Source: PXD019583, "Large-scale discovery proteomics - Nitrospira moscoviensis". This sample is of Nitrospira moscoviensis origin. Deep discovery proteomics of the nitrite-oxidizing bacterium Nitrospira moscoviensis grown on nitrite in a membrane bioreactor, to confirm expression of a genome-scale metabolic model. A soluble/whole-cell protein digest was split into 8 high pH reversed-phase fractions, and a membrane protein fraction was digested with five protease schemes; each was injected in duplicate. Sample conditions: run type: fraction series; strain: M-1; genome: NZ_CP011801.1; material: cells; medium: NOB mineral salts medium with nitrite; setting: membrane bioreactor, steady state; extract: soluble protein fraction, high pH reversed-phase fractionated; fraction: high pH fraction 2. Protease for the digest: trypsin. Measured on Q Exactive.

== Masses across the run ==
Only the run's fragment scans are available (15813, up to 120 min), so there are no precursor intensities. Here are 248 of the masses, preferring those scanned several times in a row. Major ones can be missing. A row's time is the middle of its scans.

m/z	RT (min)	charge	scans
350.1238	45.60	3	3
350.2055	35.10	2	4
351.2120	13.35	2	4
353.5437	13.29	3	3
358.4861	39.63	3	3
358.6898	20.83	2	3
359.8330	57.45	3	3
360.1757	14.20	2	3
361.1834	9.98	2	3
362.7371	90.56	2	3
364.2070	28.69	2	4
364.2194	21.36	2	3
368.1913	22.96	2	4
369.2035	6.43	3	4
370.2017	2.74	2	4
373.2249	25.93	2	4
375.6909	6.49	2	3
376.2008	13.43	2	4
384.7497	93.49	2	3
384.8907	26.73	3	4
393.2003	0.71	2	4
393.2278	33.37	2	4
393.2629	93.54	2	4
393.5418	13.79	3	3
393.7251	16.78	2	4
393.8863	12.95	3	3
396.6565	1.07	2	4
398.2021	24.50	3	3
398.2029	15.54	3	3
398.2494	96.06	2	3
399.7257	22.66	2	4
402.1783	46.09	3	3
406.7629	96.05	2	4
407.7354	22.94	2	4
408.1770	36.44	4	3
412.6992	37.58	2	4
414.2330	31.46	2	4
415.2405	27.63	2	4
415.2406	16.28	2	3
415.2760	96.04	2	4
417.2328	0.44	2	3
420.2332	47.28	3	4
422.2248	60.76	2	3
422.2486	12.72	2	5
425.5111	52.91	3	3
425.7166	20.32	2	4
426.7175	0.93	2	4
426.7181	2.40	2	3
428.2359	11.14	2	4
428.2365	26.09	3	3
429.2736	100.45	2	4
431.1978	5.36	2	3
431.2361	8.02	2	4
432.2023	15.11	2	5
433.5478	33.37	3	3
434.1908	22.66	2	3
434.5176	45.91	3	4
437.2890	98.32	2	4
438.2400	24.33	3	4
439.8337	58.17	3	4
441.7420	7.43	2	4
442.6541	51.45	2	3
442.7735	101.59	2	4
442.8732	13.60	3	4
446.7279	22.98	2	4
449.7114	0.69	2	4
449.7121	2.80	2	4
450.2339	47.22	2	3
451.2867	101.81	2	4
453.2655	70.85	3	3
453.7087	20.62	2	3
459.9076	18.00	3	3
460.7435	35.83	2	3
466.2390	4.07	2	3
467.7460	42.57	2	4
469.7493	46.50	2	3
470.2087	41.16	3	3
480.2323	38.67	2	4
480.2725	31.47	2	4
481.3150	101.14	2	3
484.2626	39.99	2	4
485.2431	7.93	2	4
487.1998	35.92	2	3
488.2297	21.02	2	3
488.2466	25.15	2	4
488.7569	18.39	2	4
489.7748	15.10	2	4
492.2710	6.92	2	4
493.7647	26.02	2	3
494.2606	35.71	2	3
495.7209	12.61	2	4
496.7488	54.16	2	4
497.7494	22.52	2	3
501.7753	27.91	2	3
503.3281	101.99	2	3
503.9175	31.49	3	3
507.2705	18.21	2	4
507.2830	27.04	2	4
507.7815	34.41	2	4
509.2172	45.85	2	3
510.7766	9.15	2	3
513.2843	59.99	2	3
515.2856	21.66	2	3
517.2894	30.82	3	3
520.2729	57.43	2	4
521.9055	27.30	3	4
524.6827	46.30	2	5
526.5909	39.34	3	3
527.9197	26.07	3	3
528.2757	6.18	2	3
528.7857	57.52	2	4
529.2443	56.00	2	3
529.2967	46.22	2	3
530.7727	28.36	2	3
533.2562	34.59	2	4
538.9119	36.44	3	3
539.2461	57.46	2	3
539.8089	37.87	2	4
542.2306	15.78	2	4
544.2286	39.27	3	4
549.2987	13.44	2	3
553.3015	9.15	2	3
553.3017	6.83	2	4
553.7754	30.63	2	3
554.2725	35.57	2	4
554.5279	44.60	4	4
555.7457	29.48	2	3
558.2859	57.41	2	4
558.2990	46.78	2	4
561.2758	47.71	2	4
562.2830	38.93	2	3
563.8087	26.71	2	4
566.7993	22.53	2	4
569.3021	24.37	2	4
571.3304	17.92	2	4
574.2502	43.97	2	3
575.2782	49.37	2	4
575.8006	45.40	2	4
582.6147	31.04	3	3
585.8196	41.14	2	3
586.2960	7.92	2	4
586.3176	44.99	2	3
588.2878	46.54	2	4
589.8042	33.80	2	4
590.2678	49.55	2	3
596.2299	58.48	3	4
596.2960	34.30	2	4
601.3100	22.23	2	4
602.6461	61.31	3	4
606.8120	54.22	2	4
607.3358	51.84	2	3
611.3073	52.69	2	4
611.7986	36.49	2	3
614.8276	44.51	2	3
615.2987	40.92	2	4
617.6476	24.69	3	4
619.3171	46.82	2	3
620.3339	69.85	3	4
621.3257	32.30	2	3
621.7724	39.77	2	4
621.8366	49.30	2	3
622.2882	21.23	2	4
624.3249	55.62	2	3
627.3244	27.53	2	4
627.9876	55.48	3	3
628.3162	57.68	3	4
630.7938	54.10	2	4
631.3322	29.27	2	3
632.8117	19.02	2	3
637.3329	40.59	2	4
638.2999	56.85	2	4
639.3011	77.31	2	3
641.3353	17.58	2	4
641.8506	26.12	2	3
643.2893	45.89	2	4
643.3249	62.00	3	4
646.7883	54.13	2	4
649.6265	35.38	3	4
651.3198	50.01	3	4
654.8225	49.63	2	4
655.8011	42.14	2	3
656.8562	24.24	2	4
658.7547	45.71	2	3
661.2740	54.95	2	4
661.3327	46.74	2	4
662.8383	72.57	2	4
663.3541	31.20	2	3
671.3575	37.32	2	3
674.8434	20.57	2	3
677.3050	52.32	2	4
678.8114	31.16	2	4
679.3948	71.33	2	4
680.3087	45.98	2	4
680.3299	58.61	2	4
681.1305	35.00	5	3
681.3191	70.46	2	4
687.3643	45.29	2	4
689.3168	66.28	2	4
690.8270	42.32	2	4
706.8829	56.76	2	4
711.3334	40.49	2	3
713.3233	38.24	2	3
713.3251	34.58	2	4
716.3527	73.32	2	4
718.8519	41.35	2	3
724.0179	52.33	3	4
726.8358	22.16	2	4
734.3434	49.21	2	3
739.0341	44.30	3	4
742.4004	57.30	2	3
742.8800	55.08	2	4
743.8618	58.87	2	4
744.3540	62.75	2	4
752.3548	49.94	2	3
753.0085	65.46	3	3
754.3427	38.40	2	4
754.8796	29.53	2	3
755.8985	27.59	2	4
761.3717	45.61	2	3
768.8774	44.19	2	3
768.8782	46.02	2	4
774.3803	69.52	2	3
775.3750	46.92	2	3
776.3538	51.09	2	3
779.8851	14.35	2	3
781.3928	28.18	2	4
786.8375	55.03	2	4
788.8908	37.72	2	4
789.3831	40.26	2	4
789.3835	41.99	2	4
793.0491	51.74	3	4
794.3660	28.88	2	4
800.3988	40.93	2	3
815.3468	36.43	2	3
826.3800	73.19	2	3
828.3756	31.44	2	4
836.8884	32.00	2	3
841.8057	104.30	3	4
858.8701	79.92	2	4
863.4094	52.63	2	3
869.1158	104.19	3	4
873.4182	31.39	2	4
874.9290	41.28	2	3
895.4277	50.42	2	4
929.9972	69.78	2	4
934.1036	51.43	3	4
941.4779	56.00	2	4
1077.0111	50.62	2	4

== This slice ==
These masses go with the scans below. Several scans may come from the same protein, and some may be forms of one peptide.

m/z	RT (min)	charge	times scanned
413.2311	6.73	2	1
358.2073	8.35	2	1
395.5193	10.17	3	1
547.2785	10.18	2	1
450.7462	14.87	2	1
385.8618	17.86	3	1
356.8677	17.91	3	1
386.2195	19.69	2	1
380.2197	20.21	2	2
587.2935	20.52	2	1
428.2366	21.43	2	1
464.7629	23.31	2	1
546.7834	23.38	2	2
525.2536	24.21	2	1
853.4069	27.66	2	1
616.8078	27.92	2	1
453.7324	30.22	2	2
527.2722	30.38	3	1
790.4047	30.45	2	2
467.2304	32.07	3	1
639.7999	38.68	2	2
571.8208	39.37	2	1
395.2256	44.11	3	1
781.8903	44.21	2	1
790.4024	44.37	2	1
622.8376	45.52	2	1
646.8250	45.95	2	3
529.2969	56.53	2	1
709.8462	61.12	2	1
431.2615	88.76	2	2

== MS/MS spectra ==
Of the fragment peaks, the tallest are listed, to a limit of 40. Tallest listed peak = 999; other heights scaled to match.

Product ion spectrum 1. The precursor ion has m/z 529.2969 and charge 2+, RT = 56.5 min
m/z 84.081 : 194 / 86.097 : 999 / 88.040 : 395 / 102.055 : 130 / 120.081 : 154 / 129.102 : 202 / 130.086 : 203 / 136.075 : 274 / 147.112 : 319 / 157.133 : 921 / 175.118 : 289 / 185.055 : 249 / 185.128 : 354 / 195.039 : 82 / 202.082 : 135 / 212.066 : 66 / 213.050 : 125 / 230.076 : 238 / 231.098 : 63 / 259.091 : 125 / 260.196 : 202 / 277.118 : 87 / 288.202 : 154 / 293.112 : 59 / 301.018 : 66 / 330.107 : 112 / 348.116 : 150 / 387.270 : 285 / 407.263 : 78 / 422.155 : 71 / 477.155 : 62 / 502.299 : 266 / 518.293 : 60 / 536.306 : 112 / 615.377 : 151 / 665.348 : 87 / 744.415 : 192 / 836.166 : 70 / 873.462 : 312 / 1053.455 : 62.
Peptide matches:
1. ALEEIDVLR - secure, 99%
Source protein: Transcriptional regulator, NifA subfamily, Fis Family (NITMOv2_4144, A0A0K2GHW8)
Peak labels:
  86.10 imm L/I
  157.13 a(2)+
  88.04 imm D
  185.13 b(2)+
  873.46 y(7)+
  175.12 y(1)+
  387.27 y(3)+
  502.30 y(4)+
  744.42 y(6)+
  288.20 y(2)+
  615.38 y(5)+
  102.06 imm E
  259.09 int. EE
  231.10 int. EE-CO

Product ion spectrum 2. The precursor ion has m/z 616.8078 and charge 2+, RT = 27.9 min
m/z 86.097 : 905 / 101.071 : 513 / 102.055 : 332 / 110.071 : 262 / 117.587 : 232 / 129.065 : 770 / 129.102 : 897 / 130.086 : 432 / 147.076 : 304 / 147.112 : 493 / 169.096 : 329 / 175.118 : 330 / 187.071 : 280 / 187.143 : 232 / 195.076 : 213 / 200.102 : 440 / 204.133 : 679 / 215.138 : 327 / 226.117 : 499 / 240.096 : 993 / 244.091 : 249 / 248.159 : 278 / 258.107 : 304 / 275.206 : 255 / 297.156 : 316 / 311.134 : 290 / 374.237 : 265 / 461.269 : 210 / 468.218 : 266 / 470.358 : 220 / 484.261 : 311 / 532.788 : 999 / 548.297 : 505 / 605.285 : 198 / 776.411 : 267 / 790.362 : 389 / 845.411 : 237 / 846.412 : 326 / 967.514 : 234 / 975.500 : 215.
Peptide matches:
1. EQAQDLSSGIGK - secure, 99%
Source protein: Soluble aldose sugar dehydrogenase YliI (yliI, A0A0K2G8A6)
Peak labels:
  240.10 b(2)-H2O+
  86.10 imm L/I
  129.10 y(1)-H2O+
  204.13 y(2)+
  101.07 imm Q
  548.30 y(6)+
  147.11 y(1)+
  130.09 y(1)-NH3+
  102.06 a(1)+
  258.11 b(2)+
  311.13 b(3)-H2O+
  776.41 y(8)+
  374.24 y(4)+
  975.50 y(10)+
  461.27 y(5)+

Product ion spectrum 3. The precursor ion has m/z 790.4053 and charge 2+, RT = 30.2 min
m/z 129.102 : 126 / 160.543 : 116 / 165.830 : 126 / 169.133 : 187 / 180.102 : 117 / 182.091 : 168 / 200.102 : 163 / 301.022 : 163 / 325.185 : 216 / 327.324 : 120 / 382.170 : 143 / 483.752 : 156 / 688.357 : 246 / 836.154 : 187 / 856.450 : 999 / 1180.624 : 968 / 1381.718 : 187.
Peptide matches:
1. QAAEPVQPAPETVSR - probable, 90%
Source protein: Glutamyl-tRNA reductase (hemA, A0A0K2GC53)
Peak labels:
  856.45 y(8)+
  1180.62 y(11)+
  688.36 y(6)+
  325.19 int. PVQ
  182.09 b(2)-H2O+
  200.10 b(2)+
  483.75 y(9)-H2O++
  382.17 b(4)-H2O+

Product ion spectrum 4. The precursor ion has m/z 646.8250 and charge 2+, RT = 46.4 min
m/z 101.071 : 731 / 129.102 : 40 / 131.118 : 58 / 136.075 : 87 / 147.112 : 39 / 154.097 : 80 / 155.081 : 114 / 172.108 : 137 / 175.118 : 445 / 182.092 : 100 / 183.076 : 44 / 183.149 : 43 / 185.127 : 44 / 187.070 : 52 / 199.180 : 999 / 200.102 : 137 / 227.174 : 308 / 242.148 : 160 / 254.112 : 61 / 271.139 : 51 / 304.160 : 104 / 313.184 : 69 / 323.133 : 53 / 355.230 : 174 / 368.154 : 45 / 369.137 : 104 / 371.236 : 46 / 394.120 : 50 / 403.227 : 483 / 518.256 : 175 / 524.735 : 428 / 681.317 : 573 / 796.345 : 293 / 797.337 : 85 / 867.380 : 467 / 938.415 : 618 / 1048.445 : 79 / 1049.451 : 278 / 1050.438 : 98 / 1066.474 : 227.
Peptide matches:
1. LLQAADYDVER - secure, 99%
Source protein: ATP-dependent Clp protease ATP-binding subunit ClpX (clpX, A0A0K2G6R0)
Peak labels:
  199.18 a(2)+
  101.07 imm Q
  938.42 y(8)+
  681.32 y(5)+
  403.23 y(3)+
  867.38 y(7)+
  175.12 y(1)+
  524.74 y(9)-H2O++
  227.17 b(2)+
  796.35 y(6)+
  1049.45 y(9)-NH3+
  1066.47 y(9)+
  518.26 y(4)+
  355.23 b(3)+
  242.15 int. LQ
  200.10 int. QA
  172.11 int. QA-CO
  304.16 y(2)+
  136.08 imm Y
  313.18 int. LQA
  187.07 int. AD
  271.14 int. QAA
  394.12 int. DYD

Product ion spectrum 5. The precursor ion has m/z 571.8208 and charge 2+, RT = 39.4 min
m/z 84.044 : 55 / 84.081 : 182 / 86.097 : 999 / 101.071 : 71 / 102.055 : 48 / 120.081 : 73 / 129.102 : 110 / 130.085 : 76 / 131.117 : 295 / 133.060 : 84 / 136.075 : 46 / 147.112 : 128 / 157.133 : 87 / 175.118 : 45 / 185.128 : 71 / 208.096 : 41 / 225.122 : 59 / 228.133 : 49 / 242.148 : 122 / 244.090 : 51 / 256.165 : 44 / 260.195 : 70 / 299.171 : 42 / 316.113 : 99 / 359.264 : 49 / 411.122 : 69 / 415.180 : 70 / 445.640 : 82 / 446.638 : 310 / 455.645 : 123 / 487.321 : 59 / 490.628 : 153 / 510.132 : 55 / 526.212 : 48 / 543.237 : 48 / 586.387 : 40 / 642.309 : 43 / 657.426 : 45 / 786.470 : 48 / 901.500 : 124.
Peptide matches:
1. LQDEAVQVLK - secure, 99%
Source protein: DNA polymerase III subunit delta (holA, A0A0K2GJ29)
Peak labels:
  86.10 imm L/I
  84.08 imm K-NH3
  147.11 y(1)+
  901.50 y(8)+
  242.15 b(2)+
  129.10 y(1)-H2O+
  316.11 int. DEA
  130.09 y(1)-NH3+
  101.07 imm Q
  415.18 int. DEAV
  260.20 y(2)+
  487.32 y(4)+
  225.12 b(2)-NH3+
  84.04 imm E-H2O
  244.09 int. QD
  359.26 y(3)+
  228.13 int. VQ
  786.47 y(7)+
  102.06 imm E
  657.43 y(6)+
  299.17 int. AVQ
  586.39 y(5)+

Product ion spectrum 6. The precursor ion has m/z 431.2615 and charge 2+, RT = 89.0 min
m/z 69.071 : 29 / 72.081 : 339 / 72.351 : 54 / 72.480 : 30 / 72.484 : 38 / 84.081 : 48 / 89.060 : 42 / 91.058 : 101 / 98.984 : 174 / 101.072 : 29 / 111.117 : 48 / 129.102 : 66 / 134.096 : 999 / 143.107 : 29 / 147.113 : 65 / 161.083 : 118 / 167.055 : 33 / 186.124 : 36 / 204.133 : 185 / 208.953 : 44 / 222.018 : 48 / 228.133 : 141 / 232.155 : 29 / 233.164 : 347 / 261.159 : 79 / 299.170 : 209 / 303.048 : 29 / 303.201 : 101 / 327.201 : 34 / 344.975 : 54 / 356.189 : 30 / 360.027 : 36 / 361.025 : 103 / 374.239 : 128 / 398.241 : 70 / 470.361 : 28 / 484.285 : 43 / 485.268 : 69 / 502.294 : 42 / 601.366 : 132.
Peptide matches:
1. IAAFVVNK - probable, 85%
2. anything else - outside chance, 15%
Source protein: Cobyric acid synthase (cobQ, A0A0K2GAR5)
Peak labels:
  72.08 imm V
  601.37 b(6)+
  261.16 y(2)+
  129.10 y(1)-H2O+
  147.11 y(1)+
  84.08 imm K-NH3
  484.29 b(5)-H2O+
  502.29 b(5)+

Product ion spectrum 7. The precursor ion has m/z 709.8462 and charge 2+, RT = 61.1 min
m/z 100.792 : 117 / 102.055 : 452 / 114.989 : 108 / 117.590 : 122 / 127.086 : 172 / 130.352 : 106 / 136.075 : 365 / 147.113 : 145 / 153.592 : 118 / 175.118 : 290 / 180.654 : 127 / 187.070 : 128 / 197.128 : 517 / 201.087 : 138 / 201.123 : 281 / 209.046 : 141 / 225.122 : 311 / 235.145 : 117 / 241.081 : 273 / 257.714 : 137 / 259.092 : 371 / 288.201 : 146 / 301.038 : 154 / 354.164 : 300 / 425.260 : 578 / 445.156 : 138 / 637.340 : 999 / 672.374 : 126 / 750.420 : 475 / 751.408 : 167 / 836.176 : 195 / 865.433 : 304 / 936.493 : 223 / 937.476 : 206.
Peptide matches:
1. (-17.03)-QIEEADLPDHIR - secure, 99%
Source protein: Lon protease (lon, A0A0K2GCP9)
Peak labels:
  637.34 y(5)+
  425.26 y(3)+
  197.13 a(2)+
  750.42 y(6)+
  102.06 imm E
  259.09 int. EE
  225.12 b(2)+
  354.16 b(3)+
  175.12 y(1)+
  241.08 int. EE-H2O
  936.49 y(8)+
  288.20 y(2)+
  201.09 int. EA
  445.16 int. EEAD
  187.07 int. AD

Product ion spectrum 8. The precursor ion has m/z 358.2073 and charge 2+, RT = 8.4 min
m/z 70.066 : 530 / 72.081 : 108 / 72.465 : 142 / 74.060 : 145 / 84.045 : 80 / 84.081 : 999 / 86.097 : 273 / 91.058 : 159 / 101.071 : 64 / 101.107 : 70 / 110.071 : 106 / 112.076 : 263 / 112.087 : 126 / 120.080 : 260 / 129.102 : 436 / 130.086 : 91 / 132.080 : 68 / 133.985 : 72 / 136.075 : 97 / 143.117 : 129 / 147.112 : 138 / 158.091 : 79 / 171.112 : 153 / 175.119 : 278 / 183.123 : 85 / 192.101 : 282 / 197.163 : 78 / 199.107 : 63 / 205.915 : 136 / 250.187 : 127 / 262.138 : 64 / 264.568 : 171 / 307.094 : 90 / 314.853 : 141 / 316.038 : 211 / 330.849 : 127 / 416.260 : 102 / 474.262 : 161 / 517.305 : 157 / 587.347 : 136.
Peptide matches:
1. TPTGALR - uncertain, 40%
2. anything else - uncertain, 60%
Source protein: Uncharacterized protein (NITMOv2_0757, A0A0K2G8A7), if the peptide is right
Peak labels:
  70.07 imm P
  175.12 y(1)+
  86.10 imm L/I
  517.31 y(5)+
  171.11 a(2)+
  74.06 a(1)+
  112.09 imm R-NH3
  416.26 y(4)+
  158.09 y(1)-NH3+
  199.11 b(2)+

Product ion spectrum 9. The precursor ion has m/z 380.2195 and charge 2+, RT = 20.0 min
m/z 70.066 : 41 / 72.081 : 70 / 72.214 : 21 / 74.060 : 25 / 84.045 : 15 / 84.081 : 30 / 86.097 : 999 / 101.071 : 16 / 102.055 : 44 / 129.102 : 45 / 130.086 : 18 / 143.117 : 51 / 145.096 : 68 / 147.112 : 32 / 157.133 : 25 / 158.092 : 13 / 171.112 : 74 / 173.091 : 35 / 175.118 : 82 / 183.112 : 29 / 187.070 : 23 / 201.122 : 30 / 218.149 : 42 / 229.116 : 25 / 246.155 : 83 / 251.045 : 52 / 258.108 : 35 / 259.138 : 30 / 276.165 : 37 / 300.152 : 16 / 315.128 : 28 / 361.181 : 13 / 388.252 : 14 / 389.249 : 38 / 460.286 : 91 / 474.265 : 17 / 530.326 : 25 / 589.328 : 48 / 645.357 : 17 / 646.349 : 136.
Peptide matches:
1. LGEALTR - secure, 99%
Source protein: Glutamyl-tRNA reductase (hemA, A0A0K2GC53)
Peak labels:
  86.10 imm L/I
  646.35 y(6)+
  460.29 y(4)+
  175.12 y(1)+
  171.11 b(2)+
  143.12 a(2)+
  589.33 y(5)+
  102.06 imm E
  389.25 y(3)+
  276.17 y(2)+
  258.11 int. GEA
  259.14 y(2)-NH3+
  74.06 imm T
  187.07 int. GE
  300.15 b(3)+
  84.05 imm E-H2O
  158.09 y(1)-NH3+

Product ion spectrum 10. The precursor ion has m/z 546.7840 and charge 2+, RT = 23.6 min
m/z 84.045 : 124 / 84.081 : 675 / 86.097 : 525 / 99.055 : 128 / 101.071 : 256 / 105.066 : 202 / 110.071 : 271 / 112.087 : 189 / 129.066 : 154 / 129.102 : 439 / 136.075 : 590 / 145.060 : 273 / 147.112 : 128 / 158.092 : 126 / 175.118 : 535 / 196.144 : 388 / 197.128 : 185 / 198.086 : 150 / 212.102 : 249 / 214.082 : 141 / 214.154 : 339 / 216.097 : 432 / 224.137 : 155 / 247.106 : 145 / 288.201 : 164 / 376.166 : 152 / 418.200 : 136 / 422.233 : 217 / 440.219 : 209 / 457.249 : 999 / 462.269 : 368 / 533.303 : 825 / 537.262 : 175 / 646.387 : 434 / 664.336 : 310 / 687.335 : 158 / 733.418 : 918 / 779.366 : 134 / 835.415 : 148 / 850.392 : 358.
Peptide matches:
1. GSSQSLASSIR - secure, 99%
Source protein: Response regulatory domain-containing protein (NITMOv2_4039, A0A0K2GHJ5)
Peak labels:
  733.42 y(7)+
  533.30 y(5)+
  175.12 y(1)+
  86.10 imm L/I
  646.39 y(6)+
  462.27 y(4)+
  145.06 b(2)+
  101.07 imm Q
  422.23 y(8)-H2O++
  112.09 imm R-NH3
  288.20 y(2)+
  214.08 b(3)-H2O+
  158.09 y(1)-NH3+
  84.05 imm Q-NH3

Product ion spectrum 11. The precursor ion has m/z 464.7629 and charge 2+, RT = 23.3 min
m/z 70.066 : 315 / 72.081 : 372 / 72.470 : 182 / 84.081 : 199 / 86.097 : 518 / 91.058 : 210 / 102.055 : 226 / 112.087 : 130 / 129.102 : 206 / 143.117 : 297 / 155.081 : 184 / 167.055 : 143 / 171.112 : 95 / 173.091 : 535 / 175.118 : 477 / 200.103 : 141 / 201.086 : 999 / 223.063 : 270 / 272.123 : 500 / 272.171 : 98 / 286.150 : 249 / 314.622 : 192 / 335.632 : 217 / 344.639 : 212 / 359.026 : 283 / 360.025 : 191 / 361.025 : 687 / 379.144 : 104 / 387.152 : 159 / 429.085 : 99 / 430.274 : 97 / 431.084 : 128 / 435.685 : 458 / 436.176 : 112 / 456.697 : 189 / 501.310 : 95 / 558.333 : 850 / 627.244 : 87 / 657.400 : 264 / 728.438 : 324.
Peptide matches:
1. AEAVGAALAR - secure, 99%
Source protein: 6-phosphofructokinase (NITMOv2_1057, A0A0K2G961)
Peak labels:
  201.09 b(2)+
  558.33 y(6)+
  173.09 a(2)+
  86.10 imm L/I
  272.12 b(3)+
  175.12 y(1)+
  72.08 imm V
  728.44 y(8)+
  143.12 int. AV-CO
  657.40 y(7)+
  102.06 imm E
  200.10 int. GAA
  112.09 imm R-NH3
  430.27 y(4)+
  171.11 int. AV
  501.31 y(5)+

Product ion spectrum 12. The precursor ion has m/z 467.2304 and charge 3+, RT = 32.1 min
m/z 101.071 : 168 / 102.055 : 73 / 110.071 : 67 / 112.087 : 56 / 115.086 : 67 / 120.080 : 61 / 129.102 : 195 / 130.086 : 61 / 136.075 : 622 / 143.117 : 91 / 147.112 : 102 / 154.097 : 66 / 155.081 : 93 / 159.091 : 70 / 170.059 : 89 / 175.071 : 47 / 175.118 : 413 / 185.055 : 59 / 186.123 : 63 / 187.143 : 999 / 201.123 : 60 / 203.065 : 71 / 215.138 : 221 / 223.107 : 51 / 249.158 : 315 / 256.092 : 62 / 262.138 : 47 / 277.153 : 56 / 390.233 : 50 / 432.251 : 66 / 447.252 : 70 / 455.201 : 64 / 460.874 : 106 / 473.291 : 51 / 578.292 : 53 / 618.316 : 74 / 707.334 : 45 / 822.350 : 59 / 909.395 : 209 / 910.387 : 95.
Peptide matches:
1. TILYSDEMGKDK - secure, 99%
Source protein: 2-oxoglutarate:ferredoxin oxidoreductase, epsilon subunit (forE, A0A0K2G817)
Peak labels:
  187.14 a(2)+
  136.08 imm Y
  249.16 int. LY-CO
  215.14 b(2)+
  909.40 y(8)+
  129.10 y(1)-H2O+
  147.11 y(1)+
  102.06 imm E
  203.07 int. SD
  447.25 y(4)+
  455.20 y(8)++
  186.12 int. GK
  130.09 y(1)-NH3+
  185.06 int. SD-H2O
  277.15 int. LY
  578.29 y(5)+
  390.23 y(3)+
  262.14 y(2)+
  175.07 int. SD-CO
  707.33 y(6)+

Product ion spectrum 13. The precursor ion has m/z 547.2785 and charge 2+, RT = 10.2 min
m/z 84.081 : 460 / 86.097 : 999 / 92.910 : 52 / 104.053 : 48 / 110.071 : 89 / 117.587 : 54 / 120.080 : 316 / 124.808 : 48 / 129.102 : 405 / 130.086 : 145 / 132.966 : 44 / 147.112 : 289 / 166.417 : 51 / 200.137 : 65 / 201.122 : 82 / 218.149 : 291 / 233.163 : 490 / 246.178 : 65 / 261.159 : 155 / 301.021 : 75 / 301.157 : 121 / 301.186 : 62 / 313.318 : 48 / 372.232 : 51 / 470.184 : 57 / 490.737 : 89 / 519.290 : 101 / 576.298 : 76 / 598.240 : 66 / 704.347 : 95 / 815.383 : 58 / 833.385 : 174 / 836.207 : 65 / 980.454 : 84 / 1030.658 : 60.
Peptide matches:
1. IFEQDKDAK - secure, 99%
Source protein: ATP-dependent Clp protease ATP-binding subunit ClpX (clpX, A0A0K2G6R0)
Peak labels:
  86.10 imm L/I
  233.16 a(2)+
  84.08 imm K-NH3
  129.10 y(1)-H2O+
  120.08 imm F
  218.15 y(2)+
  147.11 y(1)+
  833.39 y(7)+
  261.16 b(2)+
  130.09 y(1)-NH3+
  704.35 y(6)+
  490.74 y(8)++
  980.45 y(8)+
  201.12 y(2)-NH3+
  576.30 y(5)+
  200.14 y(2)-H2O+
  815.38 y(7)-H2O+

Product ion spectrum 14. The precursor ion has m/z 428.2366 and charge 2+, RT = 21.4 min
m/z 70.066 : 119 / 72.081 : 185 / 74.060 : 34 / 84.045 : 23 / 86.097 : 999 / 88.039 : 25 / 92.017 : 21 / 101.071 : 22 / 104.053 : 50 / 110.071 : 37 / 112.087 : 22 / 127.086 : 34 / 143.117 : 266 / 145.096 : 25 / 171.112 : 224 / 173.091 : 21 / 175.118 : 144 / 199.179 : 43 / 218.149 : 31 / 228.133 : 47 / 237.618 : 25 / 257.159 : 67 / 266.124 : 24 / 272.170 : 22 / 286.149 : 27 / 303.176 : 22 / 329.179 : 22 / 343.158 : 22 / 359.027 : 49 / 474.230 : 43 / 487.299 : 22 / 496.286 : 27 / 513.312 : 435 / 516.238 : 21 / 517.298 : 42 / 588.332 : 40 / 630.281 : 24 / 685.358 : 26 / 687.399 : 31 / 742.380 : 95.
Peptide matches:
1. LGGDPIQR - secure, 99%
Source protein: inorganic diphosphatase (ppa, A0A0K2GBL8)
Peak labels:
  86.10 imm L/I
  513.31 y(4)+
  143.12 a(2)+
  171.11 b(2)+
  175.12 y(1)+
  70.07 imm P
  742.38 y(7)+
  257.16 y(4)++
  228.13 b(3)+
  286.15 y(2)-NH3+
  496.29 y(4)-NH3+
  685.36 y(6)+
  88.04 imm D
  84.05 imm Q-NH3
  101.07 imm Q
  303.18 y(2)+
  343.16 b(4)+
  112.09 imm R-NH3

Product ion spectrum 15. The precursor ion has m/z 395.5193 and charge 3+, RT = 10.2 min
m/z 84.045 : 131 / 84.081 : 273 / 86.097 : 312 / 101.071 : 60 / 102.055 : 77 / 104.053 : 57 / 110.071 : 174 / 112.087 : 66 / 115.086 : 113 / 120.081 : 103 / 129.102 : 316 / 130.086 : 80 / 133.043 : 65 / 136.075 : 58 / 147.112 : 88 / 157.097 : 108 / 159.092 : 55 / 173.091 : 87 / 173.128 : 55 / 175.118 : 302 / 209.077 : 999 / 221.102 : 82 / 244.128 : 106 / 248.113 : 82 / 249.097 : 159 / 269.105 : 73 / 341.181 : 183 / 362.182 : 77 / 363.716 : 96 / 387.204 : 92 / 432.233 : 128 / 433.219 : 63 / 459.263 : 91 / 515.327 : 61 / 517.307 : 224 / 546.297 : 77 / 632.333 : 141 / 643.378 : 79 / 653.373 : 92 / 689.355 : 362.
Peptide matches:
1. MHGSEPSGNLR - probable, 90%
Source protein: 6-phosphofructokinase (NITMOv2_1057, A0A0K2G961)
Peak labels:
  86.10 imm L/I
  175.12 y(1)+
  110.07 imm H
  84.05 imm E-H2O
  459.26 y(4)+
  102.06 imm E
  546.30 y(5)+
  269.11 b(2)+
  112.09 imm R-NH3
  104.05 imm M

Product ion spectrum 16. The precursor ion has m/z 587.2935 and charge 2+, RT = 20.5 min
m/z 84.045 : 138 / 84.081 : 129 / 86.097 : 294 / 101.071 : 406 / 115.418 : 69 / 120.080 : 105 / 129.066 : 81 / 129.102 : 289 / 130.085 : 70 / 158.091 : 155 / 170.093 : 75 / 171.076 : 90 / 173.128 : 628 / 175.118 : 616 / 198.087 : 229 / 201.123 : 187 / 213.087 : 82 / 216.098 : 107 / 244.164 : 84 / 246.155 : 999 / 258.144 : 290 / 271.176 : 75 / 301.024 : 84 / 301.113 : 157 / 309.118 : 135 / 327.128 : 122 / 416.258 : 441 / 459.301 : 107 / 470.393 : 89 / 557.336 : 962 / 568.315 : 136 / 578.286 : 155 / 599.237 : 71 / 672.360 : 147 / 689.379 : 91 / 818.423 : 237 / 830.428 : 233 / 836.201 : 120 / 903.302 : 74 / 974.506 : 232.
Peptide matches:
1. QSQGTDPTALR - secure, 99%
Source protein: Putative Permease, YjgP/YjgQ family (NITMOv2_1859, A0A0K2GBN2)
Peak labels:
  557.34 y(5)+
  175.12 y(1)+
  101.07 a(1)+
  86.10 imm L/I
  830.43 y(8)+
  198.09 b(2)-H2O+
  158.09 y(1)-NH3+
  578.29 precursor-H2O++
  672.36 y(6)+
  84.05 imm Q-NH3
  327.13 b(3)-NH3+
  216.10 b(2)+
  213.09 int. DP
  271.18 y(2)-NH3+
  599.24 b(6)-H2O+

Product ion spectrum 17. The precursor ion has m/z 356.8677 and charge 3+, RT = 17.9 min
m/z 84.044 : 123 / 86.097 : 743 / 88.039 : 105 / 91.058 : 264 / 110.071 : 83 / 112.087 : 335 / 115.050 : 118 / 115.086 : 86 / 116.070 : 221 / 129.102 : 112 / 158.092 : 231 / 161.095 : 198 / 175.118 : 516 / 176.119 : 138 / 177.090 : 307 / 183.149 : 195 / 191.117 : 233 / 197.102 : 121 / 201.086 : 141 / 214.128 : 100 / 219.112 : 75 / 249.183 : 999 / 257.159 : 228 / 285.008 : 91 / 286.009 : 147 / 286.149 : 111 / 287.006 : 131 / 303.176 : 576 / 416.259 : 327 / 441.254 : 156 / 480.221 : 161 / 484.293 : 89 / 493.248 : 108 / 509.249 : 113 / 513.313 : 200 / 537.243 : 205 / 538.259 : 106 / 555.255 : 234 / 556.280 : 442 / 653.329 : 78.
Against scan 14, this peptide measures about 213.12 Da heavier. Shared peaks include that scan's y(1)+, y(2)+, y(4)+ and y(4)++. Moved by the same mass: scan 14's b(3)+ to 441.25 (b(5)+ here), b(4)+ to 556.28 (b(6)+ here).
Peptide matches:
1. GRLGGDPIQR - secure, 99%
Source protein: inorganic diphosphatase (ppa, A0A0K2GBL8)
Peak labels:
  86.10 imm L/I
  303.18 y(2)+
  175.12 y(1)+
  556.28 b(6)+
  112.09 imm R-NH3
  416.26 y(3)+
  158.09 y(1)-NH3+
  257.16 y(4)++
  513.31 y(4)+
  441.25 b(5)+
  176.12 y(1)+ isotope
  84.04 imm Q-NH3
  197.10 b(2)-NH3+
  115.05 int. GG
  286.15 y(2)-NH3+
  88.04 imm D
  214.13 b(2)+
  653.33 b(7)+

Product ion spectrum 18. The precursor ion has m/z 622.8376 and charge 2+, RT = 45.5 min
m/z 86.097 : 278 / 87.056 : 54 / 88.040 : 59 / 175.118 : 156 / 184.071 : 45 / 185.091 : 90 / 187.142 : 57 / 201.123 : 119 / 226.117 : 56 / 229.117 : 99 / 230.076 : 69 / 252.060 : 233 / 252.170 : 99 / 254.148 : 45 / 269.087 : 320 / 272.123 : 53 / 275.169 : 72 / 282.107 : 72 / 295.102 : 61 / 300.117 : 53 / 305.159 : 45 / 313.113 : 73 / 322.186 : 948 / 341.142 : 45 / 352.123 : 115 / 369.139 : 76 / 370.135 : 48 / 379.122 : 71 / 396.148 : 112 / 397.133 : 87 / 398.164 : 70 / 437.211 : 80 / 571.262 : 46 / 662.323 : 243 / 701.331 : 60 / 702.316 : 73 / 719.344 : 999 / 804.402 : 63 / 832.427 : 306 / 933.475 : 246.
Peptide matches:
1. EVVITEDAIAGK - probable, 90%
Source protein: ATP-dependent Clp protease ATP-binding subunit ClpX (clpX, A0A0K2G6R0)
Peak labels:
  86.10 imm L/I
  201.12 a(2)+
  229.12 b(2)+
  275.17 y(3)+
  804.40 y(8)+
  88.04 imm D

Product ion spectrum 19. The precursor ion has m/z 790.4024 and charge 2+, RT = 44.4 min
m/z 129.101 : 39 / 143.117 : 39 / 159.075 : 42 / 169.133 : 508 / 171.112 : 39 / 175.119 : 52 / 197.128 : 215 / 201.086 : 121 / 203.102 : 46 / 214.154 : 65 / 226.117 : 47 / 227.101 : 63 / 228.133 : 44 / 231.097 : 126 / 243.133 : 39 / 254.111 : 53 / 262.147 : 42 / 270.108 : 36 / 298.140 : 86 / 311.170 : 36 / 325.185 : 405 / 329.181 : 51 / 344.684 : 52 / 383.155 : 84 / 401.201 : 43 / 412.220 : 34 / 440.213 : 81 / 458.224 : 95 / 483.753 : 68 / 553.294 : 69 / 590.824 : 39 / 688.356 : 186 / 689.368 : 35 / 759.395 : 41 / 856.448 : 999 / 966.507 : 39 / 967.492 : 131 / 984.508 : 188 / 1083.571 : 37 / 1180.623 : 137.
The same precursor as scan 3, but 14 min later. Shared peaks include that scan's y(6)+, y(8)+ and y(11)+.
Peptide matches:
1. QAAEPVQPAPETVSR - secure, 99%
Source protein: Glutamyl-tRNA reductase (hemA, A0A0K2GC53)
Peak labels:
  856.45 y(8)+
  169.13 int. PV-CO
  325.19 int. PVQ
  197.13 int. PV
  984.51 y(9)+
  688.36 y(6)+
  1180.62 y(11)+
  967.49 y(9)-NH3+
  231.10 int. ET
  201.09 int. AE
  298.14 int. AEP
  383.16 b(4)-NH3+
  483.75 y(9)-H2O++
  227.10 int. EP
  254.11 b(3)-NH3+
  175.12 y(1)+
  226.12 int. QP
  203.10 int. ET-CO
  228.13 int. VQ
  262.15 y(2)+
  759.40 y(7)+
  966.51 y(9)-H2O+
  590.82 y(11)++
  1083.57 y(10)+

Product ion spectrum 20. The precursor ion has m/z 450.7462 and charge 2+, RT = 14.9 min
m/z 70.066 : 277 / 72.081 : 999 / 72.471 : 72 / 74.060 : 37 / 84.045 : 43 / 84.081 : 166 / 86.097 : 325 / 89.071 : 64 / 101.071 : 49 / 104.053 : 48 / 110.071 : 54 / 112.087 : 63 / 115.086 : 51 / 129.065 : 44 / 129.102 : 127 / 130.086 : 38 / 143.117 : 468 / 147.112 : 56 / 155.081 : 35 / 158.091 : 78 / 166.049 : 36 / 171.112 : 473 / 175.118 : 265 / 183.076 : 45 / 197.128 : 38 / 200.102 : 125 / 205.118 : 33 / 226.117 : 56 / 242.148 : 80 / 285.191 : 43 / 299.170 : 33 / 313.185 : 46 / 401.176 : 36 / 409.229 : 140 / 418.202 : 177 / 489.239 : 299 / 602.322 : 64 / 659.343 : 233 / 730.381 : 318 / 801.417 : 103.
Peptide matches:
1. VAAGLAGGER - secure, 99%
Source protein: 6-phosphofructokinase (NITMOv2_1057, A0A0K2G961)
Peak labels:
  72.08 imm V
  171.11 b(2)+
  143.12 a(2)+
  86.10 imm L/I
  730.38 y(8)+
  489.24 y(5)+
  175.12 y(1)+
  659.34 y(7)+
  418.20 y(4)+
  200.10 int. AAG
  801.42 y(9)+
  242.15 b(3)+
  158.09 y(1)-NH3+
  602.32 y(6)+
  112.09 imm R-NH3
  101.07 int. AG-CO
  313.19 int. AAGL
  129.07 int. AG
  84.05 imm E-H2O
  401.18 y(4)-NH3+
  299.17 b(4)+

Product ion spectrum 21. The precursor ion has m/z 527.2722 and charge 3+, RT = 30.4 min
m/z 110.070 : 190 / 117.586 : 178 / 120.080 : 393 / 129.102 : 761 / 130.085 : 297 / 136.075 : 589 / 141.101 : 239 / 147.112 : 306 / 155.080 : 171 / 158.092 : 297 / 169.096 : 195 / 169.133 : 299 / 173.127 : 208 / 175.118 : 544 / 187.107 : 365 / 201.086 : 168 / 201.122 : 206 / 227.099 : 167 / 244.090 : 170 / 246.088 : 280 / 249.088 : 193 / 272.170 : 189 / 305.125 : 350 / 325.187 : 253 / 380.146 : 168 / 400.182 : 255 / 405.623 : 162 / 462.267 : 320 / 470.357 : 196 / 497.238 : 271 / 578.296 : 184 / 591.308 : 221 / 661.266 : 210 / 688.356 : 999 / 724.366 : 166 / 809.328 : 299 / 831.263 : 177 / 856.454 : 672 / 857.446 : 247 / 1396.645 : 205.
Same neutral mass as scan 19, in a different charge state, but 14 min earlier. Shared peaks include that scan's y(1)+, y(6)+ and y(8)+.
Peptide matches:
1. QAAEPVQPAPETVSR - secure, 99%
Source protein: Glutamyl-tRNA reductase (hemA, A0A0K2GC53)
Peak labels:
  688.36 y(6)+
  856.45 y(8)+
  175.12 y(1)+
  462.27 y(4)+
  158.09 y(1)-NH3+
  497.24 b(5)+
  400.18 b(4)+
  325.19 int. PVQ
  591.31 y(5)+
  578.30 b(6)-H2O+
  724.37 b(7)+

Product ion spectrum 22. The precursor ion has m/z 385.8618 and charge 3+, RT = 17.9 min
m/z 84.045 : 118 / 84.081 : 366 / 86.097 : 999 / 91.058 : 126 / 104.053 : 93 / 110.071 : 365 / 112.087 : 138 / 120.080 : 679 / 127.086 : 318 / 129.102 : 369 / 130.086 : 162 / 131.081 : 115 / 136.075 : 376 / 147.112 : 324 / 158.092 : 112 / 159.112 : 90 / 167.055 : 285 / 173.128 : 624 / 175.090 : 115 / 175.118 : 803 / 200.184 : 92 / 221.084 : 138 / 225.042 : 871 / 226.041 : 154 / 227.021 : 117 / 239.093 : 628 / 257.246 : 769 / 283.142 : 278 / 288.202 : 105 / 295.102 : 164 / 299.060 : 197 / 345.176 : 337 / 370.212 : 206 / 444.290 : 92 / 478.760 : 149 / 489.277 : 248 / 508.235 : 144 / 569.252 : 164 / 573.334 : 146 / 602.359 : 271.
Peptide matches:
1. ASEEHLNLSR - probable, 90%
Source protein: Lon protease (lon, A0A0K2GCP9)
Peak labels:
  86.10 imm L/I
  175.12 y(1)+
  110.07 imm H
  602.36 y(5)+
  489.28 y(4)+
  370.21 y(6)++
  112.09 imm R-NH3
  84.05 imm E-H2O
  131.08 a(2)+
  158.09 y(1)-NH3+

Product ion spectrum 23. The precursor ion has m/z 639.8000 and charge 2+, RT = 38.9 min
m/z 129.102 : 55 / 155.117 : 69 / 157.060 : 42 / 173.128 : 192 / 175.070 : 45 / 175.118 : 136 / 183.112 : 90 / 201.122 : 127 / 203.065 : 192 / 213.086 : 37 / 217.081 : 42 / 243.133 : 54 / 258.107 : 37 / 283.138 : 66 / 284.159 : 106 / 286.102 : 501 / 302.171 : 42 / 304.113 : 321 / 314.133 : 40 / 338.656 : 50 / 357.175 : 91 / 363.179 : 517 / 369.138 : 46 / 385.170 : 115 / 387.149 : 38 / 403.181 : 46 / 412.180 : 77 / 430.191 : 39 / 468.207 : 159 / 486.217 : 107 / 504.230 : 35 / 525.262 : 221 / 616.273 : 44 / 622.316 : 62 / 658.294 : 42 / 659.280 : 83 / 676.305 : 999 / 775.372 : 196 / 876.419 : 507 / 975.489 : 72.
Peptide matches:
1. SDTVTVPTDGMR - secure, 99%
Source protein: L-allo-threonine aldolase (ltaA, A0A0K2GAZ3)
Peak labels:
  676.31 y(6)+
  363.18 y(3)+
  876.42 y(8)+
  286.10 b(3)-H2O+
  304.11 b(3)+
  775.37 y(7)+
  203.07 b(2)+
  173.13 int. TV-CO
  175.12 y(1)+
  201.12 int. TV
  385.17 b(4)-H2O+
  486.22 b(5)-H2O+
  284.16 int. TVT-H2O
  183.11 int. TV-H2O
  659.28 y(6)-NH3+
  975.49 y(9)+
  338.66 y(6)++
  403.18 b(4)+
  175.07 a(2)+
  658.29 y(6)-H2O+
  302.17 int. TVT
  217.08 int. DT
  314.13 int. PTD
  504.23 b(5)+

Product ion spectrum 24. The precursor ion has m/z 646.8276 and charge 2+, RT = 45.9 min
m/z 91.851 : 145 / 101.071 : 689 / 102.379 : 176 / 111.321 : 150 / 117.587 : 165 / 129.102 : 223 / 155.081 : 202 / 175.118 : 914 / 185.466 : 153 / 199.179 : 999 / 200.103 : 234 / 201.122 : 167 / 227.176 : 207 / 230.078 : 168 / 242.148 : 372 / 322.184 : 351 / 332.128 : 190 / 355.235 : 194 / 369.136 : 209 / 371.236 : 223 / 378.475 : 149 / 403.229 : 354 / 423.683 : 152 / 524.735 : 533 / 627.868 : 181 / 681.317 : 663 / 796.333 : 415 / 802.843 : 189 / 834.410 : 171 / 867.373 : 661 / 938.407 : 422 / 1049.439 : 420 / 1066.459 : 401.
Same precursor as scan 4 and at about the same time. Recurring here: scan 4's b(3)+, y(1)+, y(3)+, y(5)+, y(6)+, y(7)+, y(8)+ and y(9)+.
Peptide matches:
1. LLQAADYDVER - secure, 99%
Source protein: ATP-dependent Clp protease ATP-binding subunit ClpX (clpX, A0A0K2G6R0)
Peak labels:
  199.18 a(2)+
  175.12 y(1)+
  101.07 imm Q
  681.32 y(5)+
  867.37 y(7)+
  524.74 y(9)-H2O++
  938.41 y(8)+
  1049.44 y(9)-NH3+
  796.33 y(6)+
  1066.46 y(9)+
  242.15 int. LQ
  403.23 y(3)+
  200.10 int. QA
  227.18 b(2)+
  355.24 b(3)+

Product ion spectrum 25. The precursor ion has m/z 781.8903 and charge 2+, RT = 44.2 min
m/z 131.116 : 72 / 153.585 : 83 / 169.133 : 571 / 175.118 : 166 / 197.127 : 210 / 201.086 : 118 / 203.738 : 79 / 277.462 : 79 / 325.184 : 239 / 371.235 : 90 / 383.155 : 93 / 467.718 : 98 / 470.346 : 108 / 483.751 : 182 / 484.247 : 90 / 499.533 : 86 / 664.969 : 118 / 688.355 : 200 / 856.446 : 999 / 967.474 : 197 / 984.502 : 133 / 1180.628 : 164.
Against scan 19, this peptide measures about 17.02 Da lighter. Shared peaks include scan 19's y(1)+, y(6)+, y(8)+, y(9)+ and y(11)+.
Peptide matches:
1. (-17.03)-QAAEPVQPAPETVSR - probable, 90%
Source protein: Glutamyl-tRNA reductase (hemA, A0A0K2GC53)
Peak labels:
  856.45 y(8)+
  169.13 int. PV-CO
  325.18 int. PVQ
  197.13 int. PV
  688.36 y(6)+
  967.47 y(9)-NH3+
  483.75 y(9)-H2O++
  175.12 y(1)+
  1180.63 y(11)+
  984.50 y(9)+
  201.09 int. AE
  383.16 b(4)+
  484.25 y(9)-NH3++

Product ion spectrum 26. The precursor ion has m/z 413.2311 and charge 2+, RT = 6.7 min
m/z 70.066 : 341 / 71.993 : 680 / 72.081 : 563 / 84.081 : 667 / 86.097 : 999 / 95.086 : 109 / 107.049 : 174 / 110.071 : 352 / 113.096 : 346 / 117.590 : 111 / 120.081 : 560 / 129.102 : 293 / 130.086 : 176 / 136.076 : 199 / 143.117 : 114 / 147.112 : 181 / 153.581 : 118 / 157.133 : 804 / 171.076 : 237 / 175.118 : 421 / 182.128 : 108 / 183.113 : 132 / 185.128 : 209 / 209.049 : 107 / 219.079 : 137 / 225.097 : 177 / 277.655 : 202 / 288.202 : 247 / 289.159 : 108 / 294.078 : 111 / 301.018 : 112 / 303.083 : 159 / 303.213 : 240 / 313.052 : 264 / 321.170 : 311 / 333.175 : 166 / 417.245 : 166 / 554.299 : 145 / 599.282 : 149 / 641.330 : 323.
Peptide matches:
1. ALSHELR - secure, 99%
Source protein: Hydrogenase nickel incorporation protein (hypB, A0A088ND36)
Peak labels:
  86.10 imm L/I
  157.13 a(2)+
  175.12 y(1)+
  110.07 imm H
  641.33 y(5)+
  321.17 y(5)++
  288.20 y(2)+
  185.13 b(2)+
  277.66 y(4)++
  417.25 y(3)+
  554.30 y(4)+

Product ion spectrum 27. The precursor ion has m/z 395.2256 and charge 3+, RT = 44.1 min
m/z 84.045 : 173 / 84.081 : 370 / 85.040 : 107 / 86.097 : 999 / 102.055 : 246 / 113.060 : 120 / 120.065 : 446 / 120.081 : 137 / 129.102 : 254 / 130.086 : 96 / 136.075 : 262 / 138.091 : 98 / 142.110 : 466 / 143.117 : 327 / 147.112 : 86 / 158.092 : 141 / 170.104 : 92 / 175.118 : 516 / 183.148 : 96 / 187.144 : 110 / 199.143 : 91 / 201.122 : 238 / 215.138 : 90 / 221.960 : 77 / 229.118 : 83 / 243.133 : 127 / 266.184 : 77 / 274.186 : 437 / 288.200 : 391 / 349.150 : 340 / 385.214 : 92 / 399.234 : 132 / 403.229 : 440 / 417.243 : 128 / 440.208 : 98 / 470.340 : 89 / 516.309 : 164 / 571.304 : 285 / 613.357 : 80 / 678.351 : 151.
Peptide matches:
1. DLKDVPIEVR - secure, 99%
Source protein: Lon protease (lon, A0A0K2GCP9)
Peak labels:
  86.10 imm L/I
  175.12 y(1)+
  403.23 y(3)+
  274.19 y(2)+
  84.08 imm K-NH3
  571.30 b(5)+
  102.06 imm E
  201.12 a(2)+
  84.05 imm E-H2O
  516.31 y(4)+
  158.09 y(1)-NH3+
  243.13 int. IE
  385.21 y(3)-H2O+
  170.10 b(3)-H2O++
  215.14 int. IE-CO
  229.12 b(2)+
  613.36 y(5)+

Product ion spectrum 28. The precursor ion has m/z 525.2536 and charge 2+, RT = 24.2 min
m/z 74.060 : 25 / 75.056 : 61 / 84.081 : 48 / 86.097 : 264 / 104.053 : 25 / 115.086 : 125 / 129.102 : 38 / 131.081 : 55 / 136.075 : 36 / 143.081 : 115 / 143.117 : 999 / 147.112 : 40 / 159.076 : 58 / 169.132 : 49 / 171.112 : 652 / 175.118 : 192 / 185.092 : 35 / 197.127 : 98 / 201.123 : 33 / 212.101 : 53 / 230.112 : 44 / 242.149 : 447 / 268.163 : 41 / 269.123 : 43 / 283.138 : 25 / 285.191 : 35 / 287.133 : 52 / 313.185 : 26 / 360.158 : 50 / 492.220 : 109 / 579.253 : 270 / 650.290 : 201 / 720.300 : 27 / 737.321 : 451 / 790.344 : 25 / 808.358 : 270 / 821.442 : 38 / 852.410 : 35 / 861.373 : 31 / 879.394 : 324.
Peptide matches:
1. GIAASASGMER - secure, 99%
Source protein: Uridylate kinase (pyrH, A0A0K2GB29)
Peak labels:
  143.12 a(2)+
  171.11 b(2)+
  737.32 y(7)+
  242.15 b(3)+
  879.39 y(9)+
  579.25 y(5)+
  808.36 y(8)+
  86.10 imm L/I
  650.29 y(6)+
  175.12 y(1)+
  115.09 int. AA-CO
  143.08 int. AA
  492.22 y(4)+
  159.08 int. AS
  131.08 int. AS-CO
  212.10 int. AAS-H2O
  287.13 y(2)-NH3+
  360.16 y(7)-H2O++
  230.11 int. AAS
  285.19 a(4)+
  720.30 y(7)-NH3+
  313.19 b(4)+
  790.34 y(8)-H2O+
  104.05 imm M

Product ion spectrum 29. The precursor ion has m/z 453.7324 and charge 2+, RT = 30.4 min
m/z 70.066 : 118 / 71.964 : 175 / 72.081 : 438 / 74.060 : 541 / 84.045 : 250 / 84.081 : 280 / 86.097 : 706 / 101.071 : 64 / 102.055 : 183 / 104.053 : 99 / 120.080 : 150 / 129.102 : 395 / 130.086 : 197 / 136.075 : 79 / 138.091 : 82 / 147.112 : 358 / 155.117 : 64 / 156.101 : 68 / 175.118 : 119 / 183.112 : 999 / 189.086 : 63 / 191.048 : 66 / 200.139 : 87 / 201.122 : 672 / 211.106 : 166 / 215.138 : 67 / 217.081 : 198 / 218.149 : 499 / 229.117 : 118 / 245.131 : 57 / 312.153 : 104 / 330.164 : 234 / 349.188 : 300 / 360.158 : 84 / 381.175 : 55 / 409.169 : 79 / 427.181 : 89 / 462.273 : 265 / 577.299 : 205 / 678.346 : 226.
Peptide matches:
1. EVTDLMAK - secure, 99%
Source protein: Uncharacterized protein (NITMOv2_0040, A0A0K2G6L0)
Peak labels:
  86.10 imm L/I
  201.12 a(2)+
  74.06 imm T
  218.15 y(2)+
  72.08 imm V
  129.10 y(1)-H2O+
  147.11 y(1)+
  349.19 y(3)+
  84.08 imm K-NH3
  462.27 y(4)+
  84.05 imm E-H2O
  330.16 b(3)+
  678.35 y(6)+
  577.30 y(5)+
  217.08 int. TD
  130.09 y(1)-NH3+
  102.06 a(1)+
  211.11 b(2)-H2O+
  229.12 b(2)+
  312.15 b(3)-H2O+
  104.05 imm M
  427.18 b(4)-H2O+
  200.14 y(2)-H2O+
  360.16 int. DLM
  189.09 int. TD-CO
  245.13 int. LM

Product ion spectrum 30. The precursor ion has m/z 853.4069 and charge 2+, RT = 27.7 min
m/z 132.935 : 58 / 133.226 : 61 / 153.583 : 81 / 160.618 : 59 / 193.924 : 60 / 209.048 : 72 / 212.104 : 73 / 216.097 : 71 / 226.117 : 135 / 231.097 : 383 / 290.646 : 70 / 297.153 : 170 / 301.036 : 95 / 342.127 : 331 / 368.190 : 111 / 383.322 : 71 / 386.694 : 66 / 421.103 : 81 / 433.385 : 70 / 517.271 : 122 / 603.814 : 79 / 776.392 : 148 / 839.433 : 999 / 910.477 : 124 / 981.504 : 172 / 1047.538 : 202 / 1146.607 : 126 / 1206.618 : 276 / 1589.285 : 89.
Peptide matches:
1. SAPEDPQAAPPQPSSAR - probable, 90%
Source protein: Uncharacterized protein (NITMOv2_0757, A0A0K2G8A7)
Peak labels:
  839.43 y(8)+
  342.13 int. PED
  1206.62 y(12)+
  981.50 y(10)+
  297.15 int. PQA
  910.48 y(9)+
  517.27 y(5)+
  368.19 int. PQAA
  603.81 y(12)++

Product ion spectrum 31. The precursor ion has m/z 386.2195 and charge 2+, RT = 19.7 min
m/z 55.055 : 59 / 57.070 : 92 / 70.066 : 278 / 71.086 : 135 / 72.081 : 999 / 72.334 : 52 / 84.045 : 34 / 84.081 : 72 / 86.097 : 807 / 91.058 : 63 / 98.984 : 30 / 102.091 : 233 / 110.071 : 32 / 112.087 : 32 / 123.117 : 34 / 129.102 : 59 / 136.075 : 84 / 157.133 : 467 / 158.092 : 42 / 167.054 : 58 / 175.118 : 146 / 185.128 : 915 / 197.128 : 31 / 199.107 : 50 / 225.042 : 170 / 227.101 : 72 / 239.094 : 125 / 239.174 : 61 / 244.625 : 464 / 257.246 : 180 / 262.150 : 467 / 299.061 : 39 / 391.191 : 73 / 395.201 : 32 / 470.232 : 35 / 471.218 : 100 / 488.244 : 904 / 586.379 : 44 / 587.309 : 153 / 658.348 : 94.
Peptide matches:
1. LAVPESR - secure, 99%
Source protein: Glutamyl-tRNA reductase (hemA, A0A0K2GC53)
Peak labels:
  72.08 imm V
  185.13 b(2)+
  488.24 y(4)+
  86.10 imm L/I
  262.15 y(2)+
  157.13 a(2)+
  244.63 y(4)++
  70.07 imm P
  587.31 y(5)+
  175.12 y(1)+
  471.22 y(4)-NH3+
  658.35 y(6)+
  391.19 y(3)+
  227.10 int. PE
  199.11 int. PE-CO
  158.09 y(1)-NH3+
  470.23 y(4)-H2O+
  84.05 imm E-H2O
  112.09 imm R-NH3
  197.13 int. VP

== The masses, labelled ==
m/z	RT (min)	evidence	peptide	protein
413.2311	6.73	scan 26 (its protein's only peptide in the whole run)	ALSHELR	hypB (rests on one peptide)
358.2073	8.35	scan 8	TPTGALR (only a guess)	Uncharacterized protein (A0A0K2G8A7), if the peptide is right
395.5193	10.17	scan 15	MHGSEPSGNLR	6-phosphofructokinase (A0A0K2G961)
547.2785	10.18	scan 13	IFEQDKDAK	clpX
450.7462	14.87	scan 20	VAAGLAGGER	6-phosphofructokinase (A0A0K2G961)
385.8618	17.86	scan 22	ASEEHLNLSR	lon
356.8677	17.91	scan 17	GRLGGDPIQR	ppa
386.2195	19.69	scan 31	LAVPESR	hemA
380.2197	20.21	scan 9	LGEALTR	hemA
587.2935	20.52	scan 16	QSQGTDPTALR	Putative Permease, YjgP/YjgQ family (A0A0K2GBN2)
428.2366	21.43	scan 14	LGGDPIQR	ppa
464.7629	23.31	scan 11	AEAVGAALAR	6-phosphofructokinase (A0A0K2G961)
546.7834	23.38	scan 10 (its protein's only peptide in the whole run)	GSSQSLASSIR	Response regulatory domain-containing protein (A0A0K2GHJ5) (rests on one peptide)
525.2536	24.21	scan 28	GIAASASGMER	pyrH
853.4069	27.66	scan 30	SAPEDPQAAPPQPSSAR	Uncharacterized protein (A0A0K2G8A7)
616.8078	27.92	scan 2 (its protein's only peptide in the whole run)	EQAQDLSSGIGK	yliI (rests on one peptide)
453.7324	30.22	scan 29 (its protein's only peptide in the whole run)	EVTDLMAK	Uncharacterized protein (A0A0K2G6L0) (rests on one peptide)
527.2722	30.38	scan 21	QAAEPVQPAPETVSR	hemA
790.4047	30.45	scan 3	QAAEPVQPAPETVSR	hemA
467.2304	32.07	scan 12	TILYSDEMGKDK	forE
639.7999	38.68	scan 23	SDTVTVPTDGMR	ltaA
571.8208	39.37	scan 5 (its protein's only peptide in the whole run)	LQDEAVQVLK	holA (rests on one peptide)
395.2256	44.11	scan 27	DLKDVPIEVR	lon
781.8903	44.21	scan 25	(-17.03)-QAAEPVQPAPETVSR	hemA
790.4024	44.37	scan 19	QAAEPVQPAPETVSR	hemA
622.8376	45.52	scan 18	EVVITEDAIAGK	clpX
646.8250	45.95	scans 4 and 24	LLQAADYDVER	clpX
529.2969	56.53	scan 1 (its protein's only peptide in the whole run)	ALEEIDVLR	Transcriptional regulator, NifA subfamily, Fis Family (A0A0K2GHW8) (rests on one peptide)
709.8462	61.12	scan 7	(-17.03)-QIEEADLPDHIR	lon
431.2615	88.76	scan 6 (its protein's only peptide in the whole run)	IAAFVVNK	cobQ (rests on one peptide)

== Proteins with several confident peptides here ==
- Scans 3, 9, 19, 21, 25 and 31: 3 peptides of Glutamyl-tRNA reductase (hemA, A0A0K2GC53). These scans cover residues 21-34 and 442-456 of its 460 residues.
- Scans 4, 13, 18 and 24: 3 peptides of ATP-dependent Clp protease ATP-binding subunit ClpX (clpX, A0A0K2G6R0). These scans cover residues 163-173, 391-402 and 408-416 of its 418 residues.
- Scans 7, 22 and 27: 3 peptides of Lon protease (lon, A0A0K2GCP9). These scans cover residues 258-269, 307-316 and 748-757 of its 794 residues.
- Scans 11, 15 and 20: 3 peptides of 6-phosphofructokinase (NITMOv2_1057, A0A0K2G961). These scans cover residues 198-207, 247-256 and 766-776 of its 776 residues.
- Scans 14 and 17: 2 peptides of inorganic diphosphatase (ppa, A0A0K2GBL8). These scans cover residues 2-11 of its 228 residues.